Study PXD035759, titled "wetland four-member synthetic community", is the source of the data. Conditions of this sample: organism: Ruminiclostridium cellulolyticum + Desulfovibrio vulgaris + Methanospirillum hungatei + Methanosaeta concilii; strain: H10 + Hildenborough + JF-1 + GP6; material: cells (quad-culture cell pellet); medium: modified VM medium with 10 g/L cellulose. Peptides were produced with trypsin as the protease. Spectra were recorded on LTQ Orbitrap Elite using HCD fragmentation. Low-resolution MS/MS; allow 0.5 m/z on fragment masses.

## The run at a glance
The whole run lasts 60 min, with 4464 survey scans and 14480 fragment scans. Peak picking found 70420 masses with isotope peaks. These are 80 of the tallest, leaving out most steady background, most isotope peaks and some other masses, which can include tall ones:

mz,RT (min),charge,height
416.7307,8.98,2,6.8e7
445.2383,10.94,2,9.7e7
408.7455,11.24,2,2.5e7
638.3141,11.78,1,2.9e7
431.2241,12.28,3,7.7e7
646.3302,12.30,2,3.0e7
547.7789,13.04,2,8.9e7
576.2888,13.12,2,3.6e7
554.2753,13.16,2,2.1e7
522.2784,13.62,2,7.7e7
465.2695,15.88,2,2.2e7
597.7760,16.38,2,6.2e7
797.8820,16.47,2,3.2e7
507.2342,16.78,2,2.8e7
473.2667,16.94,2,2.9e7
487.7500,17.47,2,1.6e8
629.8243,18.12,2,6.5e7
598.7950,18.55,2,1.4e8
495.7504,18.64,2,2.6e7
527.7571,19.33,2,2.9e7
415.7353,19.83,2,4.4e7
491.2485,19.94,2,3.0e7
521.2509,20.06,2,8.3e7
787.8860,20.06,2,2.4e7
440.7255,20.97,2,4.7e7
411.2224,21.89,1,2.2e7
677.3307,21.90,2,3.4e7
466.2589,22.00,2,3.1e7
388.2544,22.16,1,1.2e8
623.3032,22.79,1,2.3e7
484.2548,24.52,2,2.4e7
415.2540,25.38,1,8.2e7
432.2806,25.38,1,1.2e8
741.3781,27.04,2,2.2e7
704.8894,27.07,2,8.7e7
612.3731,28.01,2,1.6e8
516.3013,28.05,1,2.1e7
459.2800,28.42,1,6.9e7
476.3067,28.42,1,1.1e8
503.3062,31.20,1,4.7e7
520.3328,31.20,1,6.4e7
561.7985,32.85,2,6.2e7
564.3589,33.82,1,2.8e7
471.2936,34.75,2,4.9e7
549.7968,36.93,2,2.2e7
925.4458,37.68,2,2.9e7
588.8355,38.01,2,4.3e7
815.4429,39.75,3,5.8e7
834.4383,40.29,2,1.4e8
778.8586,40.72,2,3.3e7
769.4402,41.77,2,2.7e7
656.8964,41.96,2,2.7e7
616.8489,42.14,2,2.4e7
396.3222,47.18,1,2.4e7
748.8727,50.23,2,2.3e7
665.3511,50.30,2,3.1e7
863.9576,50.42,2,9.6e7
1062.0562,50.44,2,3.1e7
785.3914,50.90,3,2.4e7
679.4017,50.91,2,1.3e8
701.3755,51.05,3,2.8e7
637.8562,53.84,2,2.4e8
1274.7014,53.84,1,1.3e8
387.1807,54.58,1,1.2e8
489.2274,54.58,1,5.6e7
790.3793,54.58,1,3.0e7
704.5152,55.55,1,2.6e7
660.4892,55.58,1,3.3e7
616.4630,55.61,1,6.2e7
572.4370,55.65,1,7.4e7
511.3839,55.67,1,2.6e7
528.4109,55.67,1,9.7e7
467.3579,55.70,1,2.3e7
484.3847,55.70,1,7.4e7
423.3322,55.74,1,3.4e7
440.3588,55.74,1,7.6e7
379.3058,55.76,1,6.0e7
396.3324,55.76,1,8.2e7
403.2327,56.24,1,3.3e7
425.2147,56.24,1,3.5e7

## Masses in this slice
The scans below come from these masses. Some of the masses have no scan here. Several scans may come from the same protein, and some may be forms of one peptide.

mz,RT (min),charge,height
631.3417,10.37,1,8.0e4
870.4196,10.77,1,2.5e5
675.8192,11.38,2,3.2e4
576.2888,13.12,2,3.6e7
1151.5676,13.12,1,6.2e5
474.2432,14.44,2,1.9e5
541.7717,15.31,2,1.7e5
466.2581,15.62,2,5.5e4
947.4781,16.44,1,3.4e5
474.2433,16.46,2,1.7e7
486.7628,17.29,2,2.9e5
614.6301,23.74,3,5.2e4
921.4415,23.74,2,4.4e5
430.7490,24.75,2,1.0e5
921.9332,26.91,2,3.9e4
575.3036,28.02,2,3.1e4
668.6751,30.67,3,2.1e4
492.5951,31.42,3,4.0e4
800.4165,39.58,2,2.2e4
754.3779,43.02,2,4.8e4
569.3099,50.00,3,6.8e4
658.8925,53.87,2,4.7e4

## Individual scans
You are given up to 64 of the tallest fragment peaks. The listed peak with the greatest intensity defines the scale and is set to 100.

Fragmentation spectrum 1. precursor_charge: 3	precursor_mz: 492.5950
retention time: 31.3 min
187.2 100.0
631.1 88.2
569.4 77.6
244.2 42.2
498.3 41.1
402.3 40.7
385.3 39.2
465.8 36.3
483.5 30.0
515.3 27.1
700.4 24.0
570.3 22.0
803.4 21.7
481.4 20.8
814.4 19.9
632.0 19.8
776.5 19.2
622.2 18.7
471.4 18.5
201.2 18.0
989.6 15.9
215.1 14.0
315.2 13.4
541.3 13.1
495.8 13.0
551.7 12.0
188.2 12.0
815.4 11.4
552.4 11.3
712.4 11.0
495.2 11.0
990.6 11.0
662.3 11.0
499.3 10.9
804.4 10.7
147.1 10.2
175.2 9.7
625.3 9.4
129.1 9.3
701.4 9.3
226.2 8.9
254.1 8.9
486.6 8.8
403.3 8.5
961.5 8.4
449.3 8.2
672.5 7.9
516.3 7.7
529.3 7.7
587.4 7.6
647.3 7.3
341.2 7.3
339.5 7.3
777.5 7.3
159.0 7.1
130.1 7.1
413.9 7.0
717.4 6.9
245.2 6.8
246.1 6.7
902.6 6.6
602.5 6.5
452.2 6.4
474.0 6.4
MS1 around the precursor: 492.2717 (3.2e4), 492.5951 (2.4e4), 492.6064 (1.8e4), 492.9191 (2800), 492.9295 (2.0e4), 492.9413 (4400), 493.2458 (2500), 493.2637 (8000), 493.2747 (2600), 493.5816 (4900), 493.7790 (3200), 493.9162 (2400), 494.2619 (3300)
Identified fragments: 147.1 (y1 +K); 244.2 (y2 +P); 315.2 (y3 +A); 402.3 (y4 +S); 515.3 (y5 +I); 662.3 (y6 +M(+15.99)); 776.5 (y7 +N); 385.3 (b3 +RLD); 498.3 (b4 +I); 569.4 (b5 +A); 700.4 (b6 +M); 814.4 (b7 +N); 961.5 (b8 +M(+15.99)); 226.2 (y2-H2O); 552.4 (b5-NH3); 541.3 (a5); 129.1 (a1 or y1-H2O); 486.6 (p-H2O³⁺); 403.3 (y4 iso1); 499.3 (b4 iso1); 516.3 (y5 iso1); 570.3 (b5 iso1); 701.4 (b6 iso1); 777.5 (y7 iso1); 815.4 (b7 iso1)
Sequences that fit:
1) RLDIAMNM(+15.99)ISAPK, high
From: ABC transporter related (Ccel_3262, B8I0Z5)

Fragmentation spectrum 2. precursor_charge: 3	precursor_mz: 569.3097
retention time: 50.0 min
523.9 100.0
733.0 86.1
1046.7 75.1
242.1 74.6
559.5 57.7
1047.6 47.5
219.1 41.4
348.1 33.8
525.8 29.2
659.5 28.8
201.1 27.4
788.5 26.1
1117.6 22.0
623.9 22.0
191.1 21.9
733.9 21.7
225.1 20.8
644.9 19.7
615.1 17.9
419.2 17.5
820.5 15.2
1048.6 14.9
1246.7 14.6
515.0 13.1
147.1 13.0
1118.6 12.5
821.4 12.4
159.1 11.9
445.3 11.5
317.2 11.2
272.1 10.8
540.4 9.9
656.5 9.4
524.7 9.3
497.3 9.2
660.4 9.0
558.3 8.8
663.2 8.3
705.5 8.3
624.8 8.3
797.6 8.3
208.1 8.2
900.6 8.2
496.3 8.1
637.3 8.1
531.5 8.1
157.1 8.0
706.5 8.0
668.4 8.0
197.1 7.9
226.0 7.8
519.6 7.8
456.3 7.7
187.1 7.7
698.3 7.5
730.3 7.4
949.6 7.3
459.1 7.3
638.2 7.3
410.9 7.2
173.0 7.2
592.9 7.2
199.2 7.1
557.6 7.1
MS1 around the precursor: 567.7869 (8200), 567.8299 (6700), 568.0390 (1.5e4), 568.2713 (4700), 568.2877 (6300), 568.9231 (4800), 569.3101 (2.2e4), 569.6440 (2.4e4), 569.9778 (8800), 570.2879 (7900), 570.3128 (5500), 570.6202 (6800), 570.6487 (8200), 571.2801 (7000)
Identified fragments: 147.1 (y1 +K); 317.2 (y3 +AV); 159.1 (y3²⁺); 445.3 (y4 +K); 558.3 (y5 +L); 705.5 (y6 +F); 820.5 (y7 +D); 410.9 (y7²⁺); 949.6 (y8 +E); 1046.7 (y9 +P); 523.9 (y9²⁺); 1117.6 (y10 +A); 559.5 (y10²⁺); 1246.7 (y11 +E); 623.9 (y11²⁺); 659.5 (y12²⁺ +A); 733.0 (y13²⁺ +F); 242.1 (b2 +LQ); 540.4 (y5-H2O); 225.1 (b2-NH3); 1047.6 (y9 iso1); 1118.6 (y10 iso1)
Sequences that fit:
1) LQFAEAPEDFLKAVK, high
From: N-acetyltransferase domain-containing protein (Ccel_2809, B8I7N2)

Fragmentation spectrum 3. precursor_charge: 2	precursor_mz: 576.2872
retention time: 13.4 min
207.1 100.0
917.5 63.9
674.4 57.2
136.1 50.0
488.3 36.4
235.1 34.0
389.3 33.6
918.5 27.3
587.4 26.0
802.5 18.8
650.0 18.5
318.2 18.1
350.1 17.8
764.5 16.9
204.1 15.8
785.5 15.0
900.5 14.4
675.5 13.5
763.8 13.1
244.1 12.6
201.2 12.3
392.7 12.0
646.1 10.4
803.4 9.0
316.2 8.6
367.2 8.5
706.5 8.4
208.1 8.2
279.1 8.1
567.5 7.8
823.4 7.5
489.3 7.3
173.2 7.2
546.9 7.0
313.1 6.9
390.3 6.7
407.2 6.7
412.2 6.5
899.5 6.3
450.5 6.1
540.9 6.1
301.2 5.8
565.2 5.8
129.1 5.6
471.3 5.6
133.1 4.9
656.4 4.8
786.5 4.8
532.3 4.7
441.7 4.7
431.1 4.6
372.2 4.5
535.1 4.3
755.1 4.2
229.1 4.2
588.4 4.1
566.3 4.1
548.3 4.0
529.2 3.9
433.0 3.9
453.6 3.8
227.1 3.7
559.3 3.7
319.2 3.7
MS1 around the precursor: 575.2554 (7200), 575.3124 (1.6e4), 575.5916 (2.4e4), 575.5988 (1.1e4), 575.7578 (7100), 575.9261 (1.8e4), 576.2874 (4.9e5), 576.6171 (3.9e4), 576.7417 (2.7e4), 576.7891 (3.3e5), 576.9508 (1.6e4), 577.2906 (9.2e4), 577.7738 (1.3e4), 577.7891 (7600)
Identified fragments: 204.1 (y2 +GK); 318.2 (y3 +N); 389.3 (y4 +A); 488.3 (y5 +V); 587.4 (y6 +V); 674.4 (y7 +S); 802.5 (y8 +Q); 917.5 (y9 +D); 540.9 (y10²⁺ +Y); 235.1 (b2 +AY); 350.1 (b3 +D); 565.2 (b5 +QS); 129.1 (y1-H2O); 301.2 (y3-NH3); 372.2 (y4-NH3); 471.3 (y5-NH3); 656.4 (y7-H2O); 785.5 (y8-NH3); 392.7 (y8-H2O²⁺); 899.5 (y9-H2O); 900.5 (y9-NH3); 207.1 (a2); 567.5 (p-H2O²⁺); 136.1 (immonium Y); 390.3 (y4 iso1); 489.3 (y5 iso1); 588.4 (y6 iso1); 675.5 (y7 iso1); 786.5 (y8-NH3 iso1); 803.4 (y8 iso1); 918.5 (y9 iso1)
Sequences that fit:
1) AYDQSVVANGK, high
From: Kelch repeat protein (Ccel_0108, B8I4E2)

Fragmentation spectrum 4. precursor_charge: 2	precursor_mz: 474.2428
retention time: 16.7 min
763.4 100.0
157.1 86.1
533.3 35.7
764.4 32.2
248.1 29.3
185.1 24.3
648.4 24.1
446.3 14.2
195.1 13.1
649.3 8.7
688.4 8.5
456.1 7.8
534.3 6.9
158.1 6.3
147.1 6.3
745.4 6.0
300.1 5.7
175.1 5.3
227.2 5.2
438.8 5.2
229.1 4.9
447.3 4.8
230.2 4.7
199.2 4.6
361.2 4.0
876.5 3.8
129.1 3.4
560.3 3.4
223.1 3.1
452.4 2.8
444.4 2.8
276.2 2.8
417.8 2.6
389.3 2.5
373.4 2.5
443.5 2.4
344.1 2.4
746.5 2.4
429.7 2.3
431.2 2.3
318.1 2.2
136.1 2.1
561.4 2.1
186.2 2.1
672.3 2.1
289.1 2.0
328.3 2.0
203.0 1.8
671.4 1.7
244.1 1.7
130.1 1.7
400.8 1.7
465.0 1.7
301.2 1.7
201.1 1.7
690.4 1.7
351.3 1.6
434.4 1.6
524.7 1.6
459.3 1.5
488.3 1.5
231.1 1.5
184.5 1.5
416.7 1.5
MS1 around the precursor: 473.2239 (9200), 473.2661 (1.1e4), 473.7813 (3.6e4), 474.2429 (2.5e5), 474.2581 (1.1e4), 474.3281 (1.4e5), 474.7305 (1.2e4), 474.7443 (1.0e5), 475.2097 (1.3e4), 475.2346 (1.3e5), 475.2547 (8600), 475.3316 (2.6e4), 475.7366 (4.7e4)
Identified fragments: 175.1 (y1 +R); 276.2 (y2 +T); 389.3 (y3 +L); 446.3 (y4 +G); 533.3 (y5 +S); 648.4 (y6 +D); 763.4 (y7 +D); 876.5 (y8 +L); 438.8 (y8²⁺); 185.1 (b2 +AL); 300.1 (b3 +D); 672.3 (b7); 157.1 (a2); 447.3 (y4 iso1); 534.3 (y5 iso1); 649.3 (y6 iso1); 764.4 (y7 iso1)
Sequences that fit:
1) ALDDSGLTR, high
From: ABC transporter related (Ccel_3262, B8I0Z5)

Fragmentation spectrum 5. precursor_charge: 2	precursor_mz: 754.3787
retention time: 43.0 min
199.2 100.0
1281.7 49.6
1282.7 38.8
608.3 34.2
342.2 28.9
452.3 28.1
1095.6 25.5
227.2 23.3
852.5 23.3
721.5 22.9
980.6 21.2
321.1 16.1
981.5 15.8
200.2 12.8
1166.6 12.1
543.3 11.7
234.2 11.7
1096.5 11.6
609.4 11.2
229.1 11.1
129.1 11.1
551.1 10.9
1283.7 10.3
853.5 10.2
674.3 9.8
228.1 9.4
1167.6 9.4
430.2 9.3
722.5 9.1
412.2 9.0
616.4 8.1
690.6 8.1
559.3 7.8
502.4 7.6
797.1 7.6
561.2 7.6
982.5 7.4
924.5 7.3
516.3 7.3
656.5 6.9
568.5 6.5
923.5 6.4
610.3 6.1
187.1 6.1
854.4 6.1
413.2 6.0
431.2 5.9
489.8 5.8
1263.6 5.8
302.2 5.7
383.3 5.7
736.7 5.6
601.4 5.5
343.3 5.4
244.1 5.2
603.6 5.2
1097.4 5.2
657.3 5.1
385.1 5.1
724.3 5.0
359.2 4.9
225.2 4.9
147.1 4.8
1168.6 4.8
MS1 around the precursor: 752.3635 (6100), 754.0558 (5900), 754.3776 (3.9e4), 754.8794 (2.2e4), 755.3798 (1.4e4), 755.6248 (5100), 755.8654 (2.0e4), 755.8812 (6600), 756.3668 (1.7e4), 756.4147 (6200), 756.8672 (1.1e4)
Identified fragments: 147.1 (y1 +K); 234.2 (y2 +S); 321.1 (y3 +S); 452.3 (y4 +M); 608.3 (y6 +GV); 721.5 (y7 +L); 852.5 (y8 +M); 923.5 (y9 +A); 980.6 (y10 +G); 1095.6 (y11 +D); 1166.6 (y12 +A); 1281.7 (y13 +D); 227.2 (b2 +LI); 342.2 (b3 +D); 656.5 (b7); 129.1 (y1-H2O); 1263.6 (y13-H2O); 199.2 (a2); 609.4 (y6 iso1); 722.5 (y7 iso1); 853.5 (y8 iso1); 981.5 (y10 iso1); 1096.5 (y11 iso1); 1167.6 (y12 iso1); 1282.7 (y13 iso1)
Sequences that fit:
1) LIDADGAMLGVMSSK, high
From: Translation initiation factor IF-3 (infC, B8I6V5)

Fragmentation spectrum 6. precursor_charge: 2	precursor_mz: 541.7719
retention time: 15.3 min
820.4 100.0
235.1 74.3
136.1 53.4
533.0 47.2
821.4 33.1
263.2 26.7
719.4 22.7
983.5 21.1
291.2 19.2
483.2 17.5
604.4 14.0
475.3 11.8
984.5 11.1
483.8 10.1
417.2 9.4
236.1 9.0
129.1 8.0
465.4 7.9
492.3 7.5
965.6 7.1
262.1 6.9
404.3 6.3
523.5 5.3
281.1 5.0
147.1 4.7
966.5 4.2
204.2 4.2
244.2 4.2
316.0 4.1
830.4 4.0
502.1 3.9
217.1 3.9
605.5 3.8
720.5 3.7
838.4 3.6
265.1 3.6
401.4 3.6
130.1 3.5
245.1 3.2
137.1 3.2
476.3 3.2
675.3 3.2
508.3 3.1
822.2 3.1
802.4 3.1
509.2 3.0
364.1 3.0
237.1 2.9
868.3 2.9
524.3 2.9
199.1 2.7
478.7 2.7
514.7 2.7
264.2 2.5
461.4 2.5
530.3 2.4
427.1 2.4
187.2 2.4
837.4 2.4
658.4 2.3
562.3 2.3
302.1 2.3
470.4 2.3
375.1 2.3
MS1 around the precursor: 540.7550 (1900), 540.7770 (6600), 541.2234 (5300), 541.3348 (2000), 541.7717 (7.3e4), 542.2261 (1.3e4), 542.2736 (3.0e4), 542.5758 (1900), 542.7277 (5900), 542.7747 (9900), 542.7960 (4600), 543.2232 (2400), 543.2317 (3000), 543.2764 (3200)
Identified fragments: 147.1 (y1 +K); 204.2 (y2 +G); 291.2 (y3 +S); 404.3 (y4 +I); 475.3 (y5 +A); 604.4 (y6 +E); 719.4 (y7 +D); 820.4 (y8 +T); 983.5 (y9 +Y); 263.2 (b2 +VY); 364.1 (b3 +T); 187.2 (y2-NH3); 802.4 (y8-H2O); 965.6 (y9-H2O); 483.2 (y9-H2O²⁺); 235.1 (a2); 533.0 (p-H2O²⁺); 136.1 (immonium Y); 476.3 (y5 iso1); 605.5 (y6 iso1); 720.5 (y7 iso1); 821.4 (y8 iso1); 984.5 (y9 iso1)
Sequences that fit:
1) VYTDEAISGK, high
From: Resolvase domain protein (Ccel_3078, B8I938)

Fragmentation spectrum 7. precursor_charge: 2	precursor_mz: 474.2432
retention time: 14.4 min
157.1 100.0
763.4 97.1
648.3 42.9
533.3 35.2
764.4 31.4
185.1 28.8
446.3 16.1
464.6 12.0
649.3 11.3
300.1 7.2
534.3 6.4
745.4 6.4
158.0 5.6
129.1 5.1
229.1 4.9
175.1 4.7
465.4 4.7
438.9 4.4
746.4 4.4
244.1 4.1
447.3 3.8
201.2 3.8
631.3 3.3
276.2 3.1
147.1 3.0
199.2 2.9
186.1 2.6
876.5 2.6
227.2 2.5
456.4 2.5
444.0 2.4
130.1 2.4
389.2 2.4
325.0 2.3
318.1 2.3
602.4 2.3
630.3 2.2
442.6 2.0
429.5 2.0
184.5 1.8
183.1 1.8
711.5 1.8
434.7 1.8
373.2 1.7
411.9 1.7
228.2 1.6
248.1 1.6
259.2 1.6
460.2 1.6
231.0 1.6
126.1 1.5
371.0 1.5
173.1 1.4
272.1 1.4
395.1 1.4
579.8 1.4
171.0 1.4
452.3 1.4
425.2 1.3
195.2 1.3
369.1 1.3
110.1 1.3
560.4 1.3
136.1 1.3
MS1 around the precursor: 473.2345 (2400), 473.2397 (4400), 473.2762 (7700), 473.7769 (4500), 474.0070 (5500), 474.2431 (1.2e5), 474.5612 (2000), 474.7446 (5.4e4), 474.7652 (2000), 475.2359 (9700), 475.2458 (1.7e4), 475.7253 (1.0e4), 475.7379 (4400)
The same precursor as scan 4, but 2 min earlier. Shared peaks include that scan's y2, y3, y4, y5, y6, y7, y8 and y8²⁺.
Identified fragments: 175.1 (y1 +R); 276.2 (y2 +T); 389.2 (y3 +L); 446.3 (y4 +G); 533.3 (y5 +S); 648.3 (y6 +D); 763.4 (y7 +D); 876.5 (y8 +L); 438.9 (y8²⁺); 185.1 (b2 +AL); 300.1 (b3 +D); 630.3 (y6-H2O); 631.3 (y6-NH3); 157.1 (a2); 447.3 (y4 iso1); 534.3 (y5 iso1); 649.3 (y6 iso1); 764.4 (y7 iso1)
Sequences that fit:
1) ALDDSGLTR, high
From: ABC transporter related (Ccel_3262, B8I0Z5)

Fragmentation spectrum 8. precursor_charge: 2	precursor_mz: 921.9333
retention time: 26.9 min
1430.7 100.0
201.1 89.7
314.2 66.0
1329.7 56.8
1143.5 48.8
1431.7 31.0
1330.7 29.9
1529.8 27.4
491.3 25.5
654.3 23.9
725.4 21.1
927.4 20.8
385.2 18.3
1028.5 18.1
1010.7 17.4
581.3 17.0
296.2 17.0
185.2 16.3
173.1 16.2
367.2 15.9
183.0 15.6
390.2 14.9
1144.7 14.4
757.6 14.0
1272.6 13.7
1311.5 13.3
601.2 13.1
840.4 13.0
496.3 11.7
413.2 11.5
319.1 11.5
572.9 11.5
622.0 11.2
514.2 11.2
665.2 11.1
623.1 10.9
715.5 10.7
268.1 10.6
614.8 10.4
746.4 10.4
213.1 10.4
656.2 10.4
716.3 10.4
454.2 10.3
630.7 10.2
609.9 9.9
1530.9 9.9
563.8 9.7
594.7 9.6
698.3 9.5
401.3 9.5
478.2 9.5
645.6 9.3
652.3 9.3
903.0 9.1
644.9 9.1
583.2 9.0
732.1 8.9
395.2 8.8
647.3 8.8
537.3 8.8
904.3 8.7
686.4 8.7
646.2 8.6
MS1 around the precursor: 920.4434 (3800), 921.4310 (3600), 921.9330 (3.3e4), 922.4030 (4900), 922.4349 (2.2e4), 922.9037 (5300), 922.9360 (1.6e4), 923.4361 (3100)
Identified fragments: 319.1 (y3 +ATK); 390.2 (y4 +A); 491.3 (y5 +T); 654.3 (y6 +Y); 725.4 (y7 +A); 840.4 (y8 +D); 927.4 (y9 +S); 1028.5 (y10 +T); 1143.5 (y11 +N(+0.98)); 1272.6 (y12 +E); 1329.7 (y13 +G); 1430.7 (y14 +T); 1529.8 (y15 +V); 201.1 (b2 +EA); 314.2 (b3 +I); 413.2 (b4 +V); 514.2 (b5 +T); 1311.5 (y13-H2O); 183.0 (b2-H2O); 296.2 (b3-H2O); 395.2 (b4-H2O); 496.3 (b5-H2O); 173.1 (a2); 385.2 (a4); 1330.7 (y13 iso1); 1431.7 (y14 iso1); 1530.9 (y15 iso1)
Sequences that fit:
1) EAIVTGEN(+0.98)TSDAYTAATK, high
From: Small ribosomal subunit protein bS20 (rpsT, B8I3I4)

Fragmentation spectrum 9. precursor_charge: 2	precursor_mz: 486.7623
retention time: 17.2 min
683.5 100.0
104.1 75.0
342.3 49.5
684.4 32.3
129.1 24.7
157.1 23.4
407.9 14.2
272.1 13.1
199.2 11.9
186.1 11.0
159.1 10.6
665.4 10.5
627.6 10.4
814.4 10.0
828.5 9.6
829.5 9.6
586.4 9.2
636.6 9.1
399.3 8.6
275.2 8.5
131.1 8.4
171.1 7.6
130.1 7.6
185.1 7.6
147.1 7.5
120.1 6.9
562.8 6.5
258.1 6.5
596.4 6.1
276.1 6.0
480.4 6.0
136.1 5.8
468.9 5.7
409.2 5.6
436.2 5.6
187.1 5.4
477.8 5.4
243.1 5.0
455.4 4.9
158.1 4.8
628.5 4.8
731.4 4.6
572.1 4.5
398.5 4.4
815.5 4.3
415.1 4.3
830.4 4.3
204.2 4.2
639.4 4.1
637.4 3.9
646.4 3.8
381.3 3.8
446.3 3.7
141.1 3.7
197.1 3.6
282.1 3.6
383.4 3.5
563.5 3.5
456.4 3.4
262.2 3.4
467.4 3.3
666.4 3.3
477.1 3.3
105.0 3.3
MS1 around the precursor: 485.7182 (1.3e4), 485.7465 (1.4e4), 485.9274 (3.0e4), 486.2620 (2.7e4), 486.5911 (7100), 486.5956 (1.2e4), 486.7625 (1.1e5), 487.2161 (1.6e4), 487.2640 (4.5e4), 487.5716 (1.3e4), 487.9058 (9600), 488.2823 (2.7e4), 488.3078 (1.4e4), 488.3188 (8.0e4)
Identified fragments: 147.1 (y1 +K); 204.2 (y2 +G); 275.2 (y3 +A); 243.1 (y5²⁺ +PI); 586.4 (y6 +T); 683.5 (y7 +P); 342.3 (y7²⁺); 814.4 (y8 +M); 407.9 (y8²⁺); 159.1 (b2 +AS); 129.1 (y1-H2O); 186.1 (y2-H2O); 258.1 (y3-NH3); 665.4 (y7-H2O); 141.1 (b2-H2O); 272.1 (b3-H2O); 131.1 (a2); 262.2 (a3); 104.1 (immonium M); 684.4 (y7 iso1); 815.5 (y8 iso1)
Sequences that fit:
1) ASMPTPIAGK, high
From: Kelch repeat protein (Ccel_0108, B8I4E2)

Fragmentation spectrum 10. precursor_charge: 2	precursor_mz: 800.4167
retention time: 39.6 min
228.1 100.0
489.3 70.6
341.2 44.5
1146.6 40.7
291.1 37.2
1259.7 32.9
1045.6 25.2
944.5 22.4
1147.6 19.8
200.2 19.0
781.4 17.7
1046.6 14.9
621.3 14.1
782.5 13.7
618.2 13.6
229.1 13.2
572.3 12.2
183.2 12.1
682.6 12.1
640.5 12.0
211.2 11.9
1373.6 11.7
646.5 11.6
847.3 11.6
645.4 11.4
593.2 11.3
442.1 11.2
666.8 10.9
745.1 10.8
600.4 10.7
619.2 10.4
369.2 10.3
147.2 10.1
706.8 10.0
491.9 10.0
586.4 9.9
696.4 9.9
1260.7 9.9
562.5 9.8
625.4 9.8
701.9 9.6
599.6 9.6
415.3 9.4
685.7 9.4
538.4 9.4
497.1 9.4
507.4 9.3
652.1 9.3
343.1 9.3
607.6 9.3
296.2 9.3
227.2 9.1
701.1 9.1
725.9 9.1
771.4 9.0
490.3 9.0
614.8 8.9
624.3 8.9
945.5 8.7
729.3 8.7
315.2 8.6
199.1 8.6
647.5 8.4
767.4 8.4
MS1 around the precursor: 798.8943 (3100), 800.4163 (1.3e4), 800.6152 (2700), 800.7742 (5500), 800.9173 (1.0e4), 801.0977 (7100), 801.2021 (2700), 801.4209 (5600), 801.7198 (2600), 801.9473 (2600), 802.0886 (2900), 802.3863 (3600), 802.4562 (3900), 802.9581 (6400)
Identified fragments: 147.2 (y1 +K); 291.1 (y3 +SG); 489.3 (y5 +PT); 618.2 (y6 +E); 781.4 (y7 +Y); 944.5 (y8 +Y); 1045.6 (y9 +T); 1146.6 (y10 +T); 1259.7 (y11 +L); 228.1 (b2 +IN); 341.2 (b3 +I); 211.2 (b2-NH3); 538.4 (b5-NH3); 200.2 (a2); 490.3 (y5 iso1); 945.5 (y8 iso1); 1046.6 (y9 iso1); 1147.6 (y10 iso1); 1260.7 (y11 iso1)
Sequences that fit:
1) INILTTYYEPTSGK, high
From: ABC transporter related (Ccel_3262, B8I0Z5)

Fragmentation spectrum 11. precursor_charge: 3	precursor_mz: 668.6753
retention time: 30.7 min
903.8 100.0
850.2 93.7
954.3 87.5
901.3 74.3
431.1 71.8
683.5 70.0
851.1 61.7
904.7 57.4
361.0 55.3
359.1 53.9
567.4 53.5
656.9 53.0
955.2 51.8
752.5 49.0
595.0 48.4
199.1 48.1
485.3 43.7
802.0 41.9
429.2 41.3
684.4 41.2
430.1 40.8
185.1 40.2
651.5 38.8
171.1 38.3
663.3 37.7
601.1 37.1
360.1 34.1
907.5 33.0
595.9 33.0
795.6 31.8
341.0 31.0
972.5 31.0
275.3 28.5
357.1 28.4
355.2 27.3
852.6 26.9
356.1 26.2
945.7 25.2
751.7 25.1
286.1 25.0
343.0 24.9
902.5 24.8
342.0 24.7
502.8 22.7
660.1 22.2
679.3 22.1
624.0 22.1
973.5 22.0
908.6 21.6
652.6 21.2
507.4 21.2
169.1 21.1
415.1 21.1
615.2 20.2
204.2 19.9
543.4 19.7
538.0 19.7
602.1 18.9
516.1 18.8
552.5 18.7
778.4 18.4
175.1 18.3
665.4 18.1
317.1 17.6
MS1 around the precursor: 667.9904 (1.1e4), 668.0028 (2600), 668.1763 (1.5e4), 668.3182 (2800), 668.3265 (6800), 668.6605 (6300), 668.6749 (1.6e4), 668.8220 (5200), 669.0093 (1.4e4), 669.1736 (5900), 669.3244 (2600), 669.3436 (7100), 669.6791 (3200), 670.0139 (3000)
Against scan 9, this peptide measures about 1031.49 Da heavier. Shared peaks include scan 9's y2, y3 and y7.
Identified fragments: 204.2 (y2 +GK); 275.3 (y3 +A); 485.3 (y5 +PI); 683.5 (y7 +PT); 972.5 (y10 +ASM); 601.1 (y12²⁺ +TK); 795.6 (y15²⁺ +TWT); 903.8 (y17²⁺ +TD); 954.3 (y18²⁺ +T); 199.1 (b2 +PT); 415.1 (b4 +TD); 516.1 (b5 +T); 552.5 (b10²⁺); 665.4 (y7-H2O); 543.4 (b10-H2O²⁺); 171.1 (a2); 901.3 (y9 or b17²⁺); 684.4 (y7 iso1); 973.5 (y10 iso1)
Sequences that fit:
1) PTTDTWTTKASMPTPIAGK, high
From: Kelch repeat protein (Ccel_0108, B8I4E2)

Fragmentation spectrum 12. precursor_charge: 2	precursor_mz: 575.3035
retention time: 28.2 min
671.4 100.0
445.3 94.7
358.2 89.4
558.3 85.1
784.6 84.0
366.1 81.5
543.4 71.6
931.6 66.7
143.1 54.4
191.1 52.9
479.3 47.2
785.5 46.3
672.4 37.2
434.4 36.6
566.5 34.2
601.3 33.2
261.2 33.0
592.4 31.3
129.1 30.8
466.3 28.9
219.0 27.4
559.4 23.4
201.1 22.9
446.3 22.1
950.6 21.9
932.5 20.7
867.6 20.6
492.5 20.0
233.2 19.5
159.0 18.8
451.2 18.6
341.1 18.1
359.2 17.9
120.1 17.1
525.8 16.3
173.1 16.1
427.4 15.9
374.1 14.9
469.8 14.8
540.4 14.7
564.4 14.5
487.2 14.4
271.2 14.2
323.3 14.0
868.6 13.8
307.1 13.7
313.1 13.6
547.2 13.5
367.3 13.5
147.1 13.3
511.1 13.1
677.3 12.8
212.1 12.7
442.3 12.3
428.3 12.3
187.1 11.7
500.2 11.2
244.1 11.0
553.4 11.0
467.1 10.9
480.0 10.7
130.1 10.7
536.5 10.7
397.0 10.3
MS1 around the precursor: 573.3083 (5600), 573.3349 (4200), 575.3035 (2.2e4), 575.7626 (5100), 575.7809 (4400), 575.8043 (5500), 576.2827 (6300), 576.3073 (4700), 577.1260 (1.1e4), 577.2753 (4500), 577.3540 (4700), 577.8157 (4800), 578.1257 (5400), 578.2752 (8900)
Identified fragments: 147.1 (y1 +K); 261.2 (y2 +N); 358.2 (y3 +P); 445.3 (y4 +S); 558.3 (y5 +L); 671.4 (y6 +I); 784.6 (y7 +I); 931.6 (y8 +M(+15.99)); 466.3 (y8²⁺); 366.1 (b3 +SMM(+15.99)); 479.3 (b4 +I); 592.4 (b5 +I); 129.1 (y1-H2O); 540.4 (y5-H2O); 201.1 (b2-H2O); 191.1 (a2); 451.2 (a4); 566.5 (p-H2O²⁺); 359.2 (y3 iso1); 367.3 (b3 iso1); 446.3 (y4 iso1); 559.4 (y5 iso1); 672.4 (y6 iso1); 785.5 (y7 iso1); 932.5 (y8 iso1)
Sequences that fit:
1) SMM(+15.99)IILSPNK, high
From: Translation initiation factor IF-3 (infC, B8I6V5)

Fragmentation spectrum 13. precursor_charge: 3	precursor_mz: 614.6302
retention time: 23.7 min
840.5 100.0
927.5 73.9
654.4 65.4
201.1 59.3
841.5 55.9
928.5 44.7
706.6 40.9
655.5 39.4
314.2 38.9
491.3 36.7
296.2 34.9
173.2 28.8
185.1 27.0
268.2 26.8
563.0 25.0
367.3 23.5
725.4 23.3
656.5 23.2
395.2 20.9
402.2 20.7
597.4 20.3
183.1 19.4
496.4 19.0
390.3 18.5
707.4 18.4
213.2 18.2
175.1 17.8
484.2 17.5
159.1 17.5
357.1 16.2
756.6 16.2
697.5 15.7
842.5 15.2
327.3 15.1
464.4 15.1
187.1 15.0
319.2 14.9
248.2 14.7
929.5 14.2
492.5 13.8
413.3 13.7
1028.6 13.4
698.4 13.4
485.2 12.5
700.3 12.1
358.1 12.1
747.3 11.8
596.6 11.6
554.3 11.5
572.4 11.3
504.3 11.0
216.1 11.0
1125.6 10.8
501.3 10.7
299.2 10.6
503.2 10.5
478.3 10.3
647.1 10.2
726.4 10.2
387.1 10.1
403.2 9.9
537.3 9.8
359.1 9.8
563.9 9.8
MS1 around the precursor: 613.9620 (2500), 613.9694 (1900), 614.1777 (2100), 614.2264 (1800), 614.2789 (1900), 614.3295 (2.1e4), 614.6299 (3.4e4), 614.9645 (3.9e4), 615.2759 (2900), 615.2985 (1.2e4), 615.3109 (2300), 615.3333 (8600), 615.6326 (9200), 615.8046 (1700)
Against scan 8, this peptide measures about 0.98 Da lighter. The peaks in common include that scan's y3, y4, y5, y6, y7, y8, y9 and y10.
Identified fragments: 248.2 (y2 +TK); 319.2 (y3 +A); 390.3 (y4 +A); 491.3 (y5 +T); 654.4 (y6 +Y); 725.4 (y7 +A); 840.5 (y8 +D); 927.5 (y9 +S); 464.4 (y9²⁺); 1028.6 (y10 +T); 201.1 (b2 +EA); 314.2 (b3 +I); 413.3 (b4 +V); 700.3 (b7 +TGE); 1125.6 (y11-NH3); 183.1 (b2-H2O); 296.2 (b3-H2O); 173.2 (a2); 492.5 (y5 iso1); 726.4 (y7 iso1); 841.5 (y8 iso1); 928.5 (y9 iso1)
Sequences that fit:
1) EAIVTGENTSDAYTAATK, high
From: Small ribosomal subunit protein bS20 (rpsT, B8I3I4)

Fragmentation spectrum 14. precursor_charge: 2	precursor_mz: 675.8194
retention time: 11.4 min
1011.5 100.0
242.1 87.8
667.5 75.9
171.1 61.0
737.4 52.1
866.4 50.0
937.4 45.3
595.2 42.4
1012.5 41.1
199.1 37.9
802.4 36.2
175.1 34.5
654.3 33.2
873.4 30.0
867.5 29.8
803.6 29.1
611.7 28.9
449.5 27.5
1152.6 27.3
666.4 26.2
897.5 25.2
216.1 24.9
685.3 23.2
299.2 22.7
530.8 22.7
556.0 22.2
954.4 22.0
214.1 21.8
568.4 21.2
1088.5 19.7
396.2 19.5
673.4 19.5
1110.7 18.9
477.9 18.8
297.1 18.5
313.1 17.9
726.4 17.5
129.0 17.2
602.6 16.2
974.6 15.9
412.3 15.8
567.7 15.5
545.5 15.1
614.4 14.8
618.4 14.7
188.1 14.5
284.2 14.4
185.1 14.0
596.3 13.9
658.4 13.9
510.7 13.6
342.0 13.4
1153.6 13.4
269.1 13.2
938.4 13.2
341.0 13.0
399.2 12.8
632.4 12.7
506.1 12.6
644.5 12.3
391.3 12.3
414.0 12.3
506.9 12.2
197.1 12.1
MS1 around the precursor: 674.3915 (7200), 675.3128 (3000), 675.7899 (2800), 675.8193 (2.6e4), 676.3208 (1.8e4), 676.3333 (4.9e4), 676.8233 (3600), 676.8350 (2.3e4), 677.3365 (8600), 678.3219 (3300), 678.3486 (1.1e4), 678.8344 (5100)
Identified fragments: 175.1 (y1 +R); 391.3 (y3 +SE); 595.2 (y5 +GM(+15.99)); 666.4 (y6 +A); 737.4 (y7 +A); 866.4 (y8 +E); 937.4 (y9 +A); 1152.6 (y11 +NT); 199.1 (b2 +VV); 313.1 (b3 +N); 614.4 (b6 +TAE); 685.3 (b7 +A); 396.2 (b4-H2O); 171.1 (a2); 867.5 (y8 iso1); 938.4 (y9 iso1); 1153.6 (y11 iso1)
Sequences that fit:
1) VVNTAEAAGM(+15.99)SER, high
From: DUF3243 domain-containing protein (Ccel_1393, B8I1E9)

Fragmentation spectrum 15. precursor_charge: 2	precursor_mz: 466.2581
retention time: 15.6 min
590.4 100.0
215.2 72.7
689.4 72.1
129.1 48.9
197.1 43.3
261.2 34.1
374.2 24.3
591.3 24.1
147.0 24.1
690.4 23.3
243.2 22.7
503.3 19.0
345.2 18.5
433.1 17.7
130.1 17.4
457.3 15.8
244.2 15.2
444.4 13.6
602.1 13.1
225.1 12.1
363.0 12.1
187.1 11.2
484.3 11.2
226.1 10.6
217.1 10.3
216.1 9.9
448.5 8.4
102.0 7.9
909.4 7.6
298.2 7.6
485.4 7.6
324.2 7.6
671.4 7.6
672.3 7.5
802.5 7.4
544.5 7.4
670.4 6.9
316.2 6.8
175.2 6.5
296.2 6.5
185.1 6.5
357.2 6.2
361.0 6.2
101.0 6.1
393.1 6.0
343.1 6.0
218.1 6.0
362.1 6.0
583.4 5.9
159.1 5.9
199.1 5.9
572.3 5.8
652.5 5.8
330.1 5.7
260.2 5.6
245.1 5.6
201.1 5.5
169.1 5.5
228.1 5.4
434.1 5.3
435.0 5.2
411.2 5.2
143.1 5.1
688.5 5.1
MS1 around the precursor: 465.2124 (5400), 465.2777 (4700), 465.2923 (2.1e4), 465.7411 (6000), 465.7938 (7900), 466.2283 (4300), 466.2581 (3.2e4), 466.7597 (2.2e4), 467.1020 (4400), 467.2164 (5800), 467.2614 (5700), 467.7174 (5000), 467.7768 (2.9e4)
Identified fragments: 147.0 (y1 +K); 261.2 (y2 +N); 374.2 (y3 +I); 503.3 (y4 +E); 590.4 (y5 +S); 689.4 (y6 +V); 345.2 (y6²⁺); 802.5 (y7 +I); 243.2 (b2 +EI); 129.1 (y1-H2O); 357.2 (y3-NH3); 572.3 (y5-H2O); 225.1 (b2-H2O); 324.2 (b3-H2O); 411.2 (b4-H2O); 102.0 (a1); 215.2 (a2); 457.3 (p-H2O²⁺); 591.3 (y5 iso1); 690.4 (y6 iso1)
Sequences that fit:
1) EIVSEINK, high
From: Resolvase domain protein (Ccel_3078, B8I938)

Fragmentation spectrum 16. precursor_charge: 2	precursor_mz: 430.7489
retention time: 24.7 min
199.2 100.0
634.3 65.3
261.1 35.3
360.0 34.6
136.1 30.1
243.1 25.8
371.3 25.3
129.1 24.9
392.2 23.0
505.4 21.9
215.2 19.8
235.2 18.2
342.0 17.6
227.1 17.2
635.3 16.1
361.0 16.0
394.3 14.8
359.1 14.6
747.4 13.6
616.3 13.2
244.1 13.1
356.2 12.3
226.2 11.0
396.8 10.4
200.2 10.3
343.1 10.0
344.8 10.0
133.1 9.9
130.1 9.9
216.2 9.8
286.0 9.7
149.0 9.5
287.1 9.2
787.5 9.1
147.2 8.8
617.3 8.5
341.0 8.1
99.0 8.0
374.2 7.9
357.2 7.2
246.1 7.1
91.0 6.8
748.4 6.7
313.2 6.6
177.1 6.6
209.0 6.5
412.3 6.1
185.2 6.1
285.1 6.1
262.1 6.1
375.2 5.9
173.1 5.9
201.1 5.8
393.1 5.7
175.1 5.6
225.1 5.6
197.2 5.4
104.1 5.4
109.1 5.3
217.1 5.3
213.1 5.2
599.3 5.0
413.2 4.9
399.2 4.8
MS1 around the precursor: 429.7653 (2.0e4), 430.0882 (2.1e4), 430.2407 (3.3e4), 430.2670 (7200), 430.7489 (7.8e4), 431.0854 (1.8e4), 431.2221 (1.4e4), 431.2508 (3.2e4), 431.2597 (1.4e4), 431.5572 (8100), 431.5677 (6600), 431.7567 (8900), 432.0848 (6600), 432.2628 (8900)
Identified fragments: 147.2 (y1 +K); 261.1 (y2 +N); 392.2 (y3 +M); 505.4 (y4 +L); 634.3 (y5 +E); 747.4 (y6 +I); 227.1 (b2 +LI); 356.2 (b3 +E); 129.1 (y1-H2O); 243.1 (y2-H2O); 616.3 (y5-H2O); 199.2 (a2); 104.1 (immonium M); 393.1 (y3 iso1); 635.3 (y5 iso1); 748.4 (y6 iso1)
Sequences that fit:
1) LIELMNK, high
From: Dihydropteroate synthase DHPS (Ccel_2473, B8I636)

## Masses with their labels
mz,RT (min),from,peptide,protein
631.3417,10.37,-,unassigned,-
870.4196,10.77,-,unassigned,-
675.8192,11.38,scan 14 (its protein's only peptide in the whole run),VVNTAEAAGM(+15.99)SER,DUF3243 domain-containing protein (B8I1E9) (rests on one peptide)
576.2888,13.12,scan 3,AYDQSVVANGK,Kelch repeat protein (B8I4E2)
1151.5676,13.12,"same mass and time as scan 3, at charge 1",AYDQSVVANGK,Kelch repeat protein (B8I4E2)
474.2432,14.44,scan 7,ALDDSGLTR,ABC transporter related (B8I0Z5)
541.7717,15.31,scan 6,VYTDEAISGK,Resolvase domain protein (B8I938)
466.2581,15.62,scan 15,EIVSEINK,Resolvase domain protein (B8I938)
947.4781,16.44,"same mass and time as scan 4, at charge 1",ALDDSGLTR,ABC transporter related (B8I0Z5)
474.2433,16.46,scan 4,ALDDSGLTR,ABC transporter related (B8I0Z5)
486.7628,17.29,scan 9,ASMPTPIAGK,Kelch repeat protein (B8I4E2)
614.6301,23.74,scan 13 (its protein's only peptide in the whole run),EAIVTGENTSDAYTAATK,rpsT (rests on one peptide)
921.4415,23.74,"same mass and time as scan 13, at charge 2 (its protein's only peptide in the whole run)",EAIVTGENTSDAYTAATK,rpsT (rests on one peptide)
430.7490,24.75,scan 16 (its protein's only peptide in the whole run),LIELMNK,Dihydropteroate synthase DHPS (B8I636) (rests on one peptide)
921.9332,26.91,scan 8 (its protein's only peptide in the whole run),EAIVTGEN(+0.98)TSDAYTAATK,rpsT (rests on one peptide)
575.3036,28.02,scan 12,SMM(+15.99)IILSPNK,infC
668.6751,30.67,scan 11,PTTDTWTTKASMPTPIAGK,Kelch repeat protein (B8I4E2)
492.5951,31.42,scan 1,RLDIAMNM(+15.99)ISAPK,ABC transporter related (B8I0Z5)
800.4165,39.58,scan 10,INILTTYYEPTSGK,ABC transporter related (B8I0Z5)
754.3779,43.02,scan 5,LIDADGAMLGVMSSK,infC
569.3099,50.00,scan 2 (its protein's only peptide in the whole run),LQFAEAPEDFLKAVK,N-acetyltransferase domain-containing protein (B8I7N2) (rests on one peptide)
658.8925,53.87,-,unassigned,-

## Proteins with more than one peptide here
- Scans 1, 4, 7 and 10: 3 peptides of ABC transporter related (Ccel_3262, B8I0Z5). These scans cover residues 47-60, 143-155 and 248-256 of its 320 residues.
- Scans 3, 9 and 11: 3 peptides of Kelch repeat protein (Ccel_0108, B8I4E2). These scans cover residues 264-282 and 323-333 of its 445 residues.
- Scans 5 and 12: 2 peptides of Translation initiation factor IF-3 (infC, B8I6V5). These scans cover residues 24-38 and 166-175 of its 176 residues.
- Scans 6 and 15: 2 peptides of Resolvase domain protein (Ccel_3078, B8I938). These scans cover residues 43-52 and 195-202 of its 482 residues.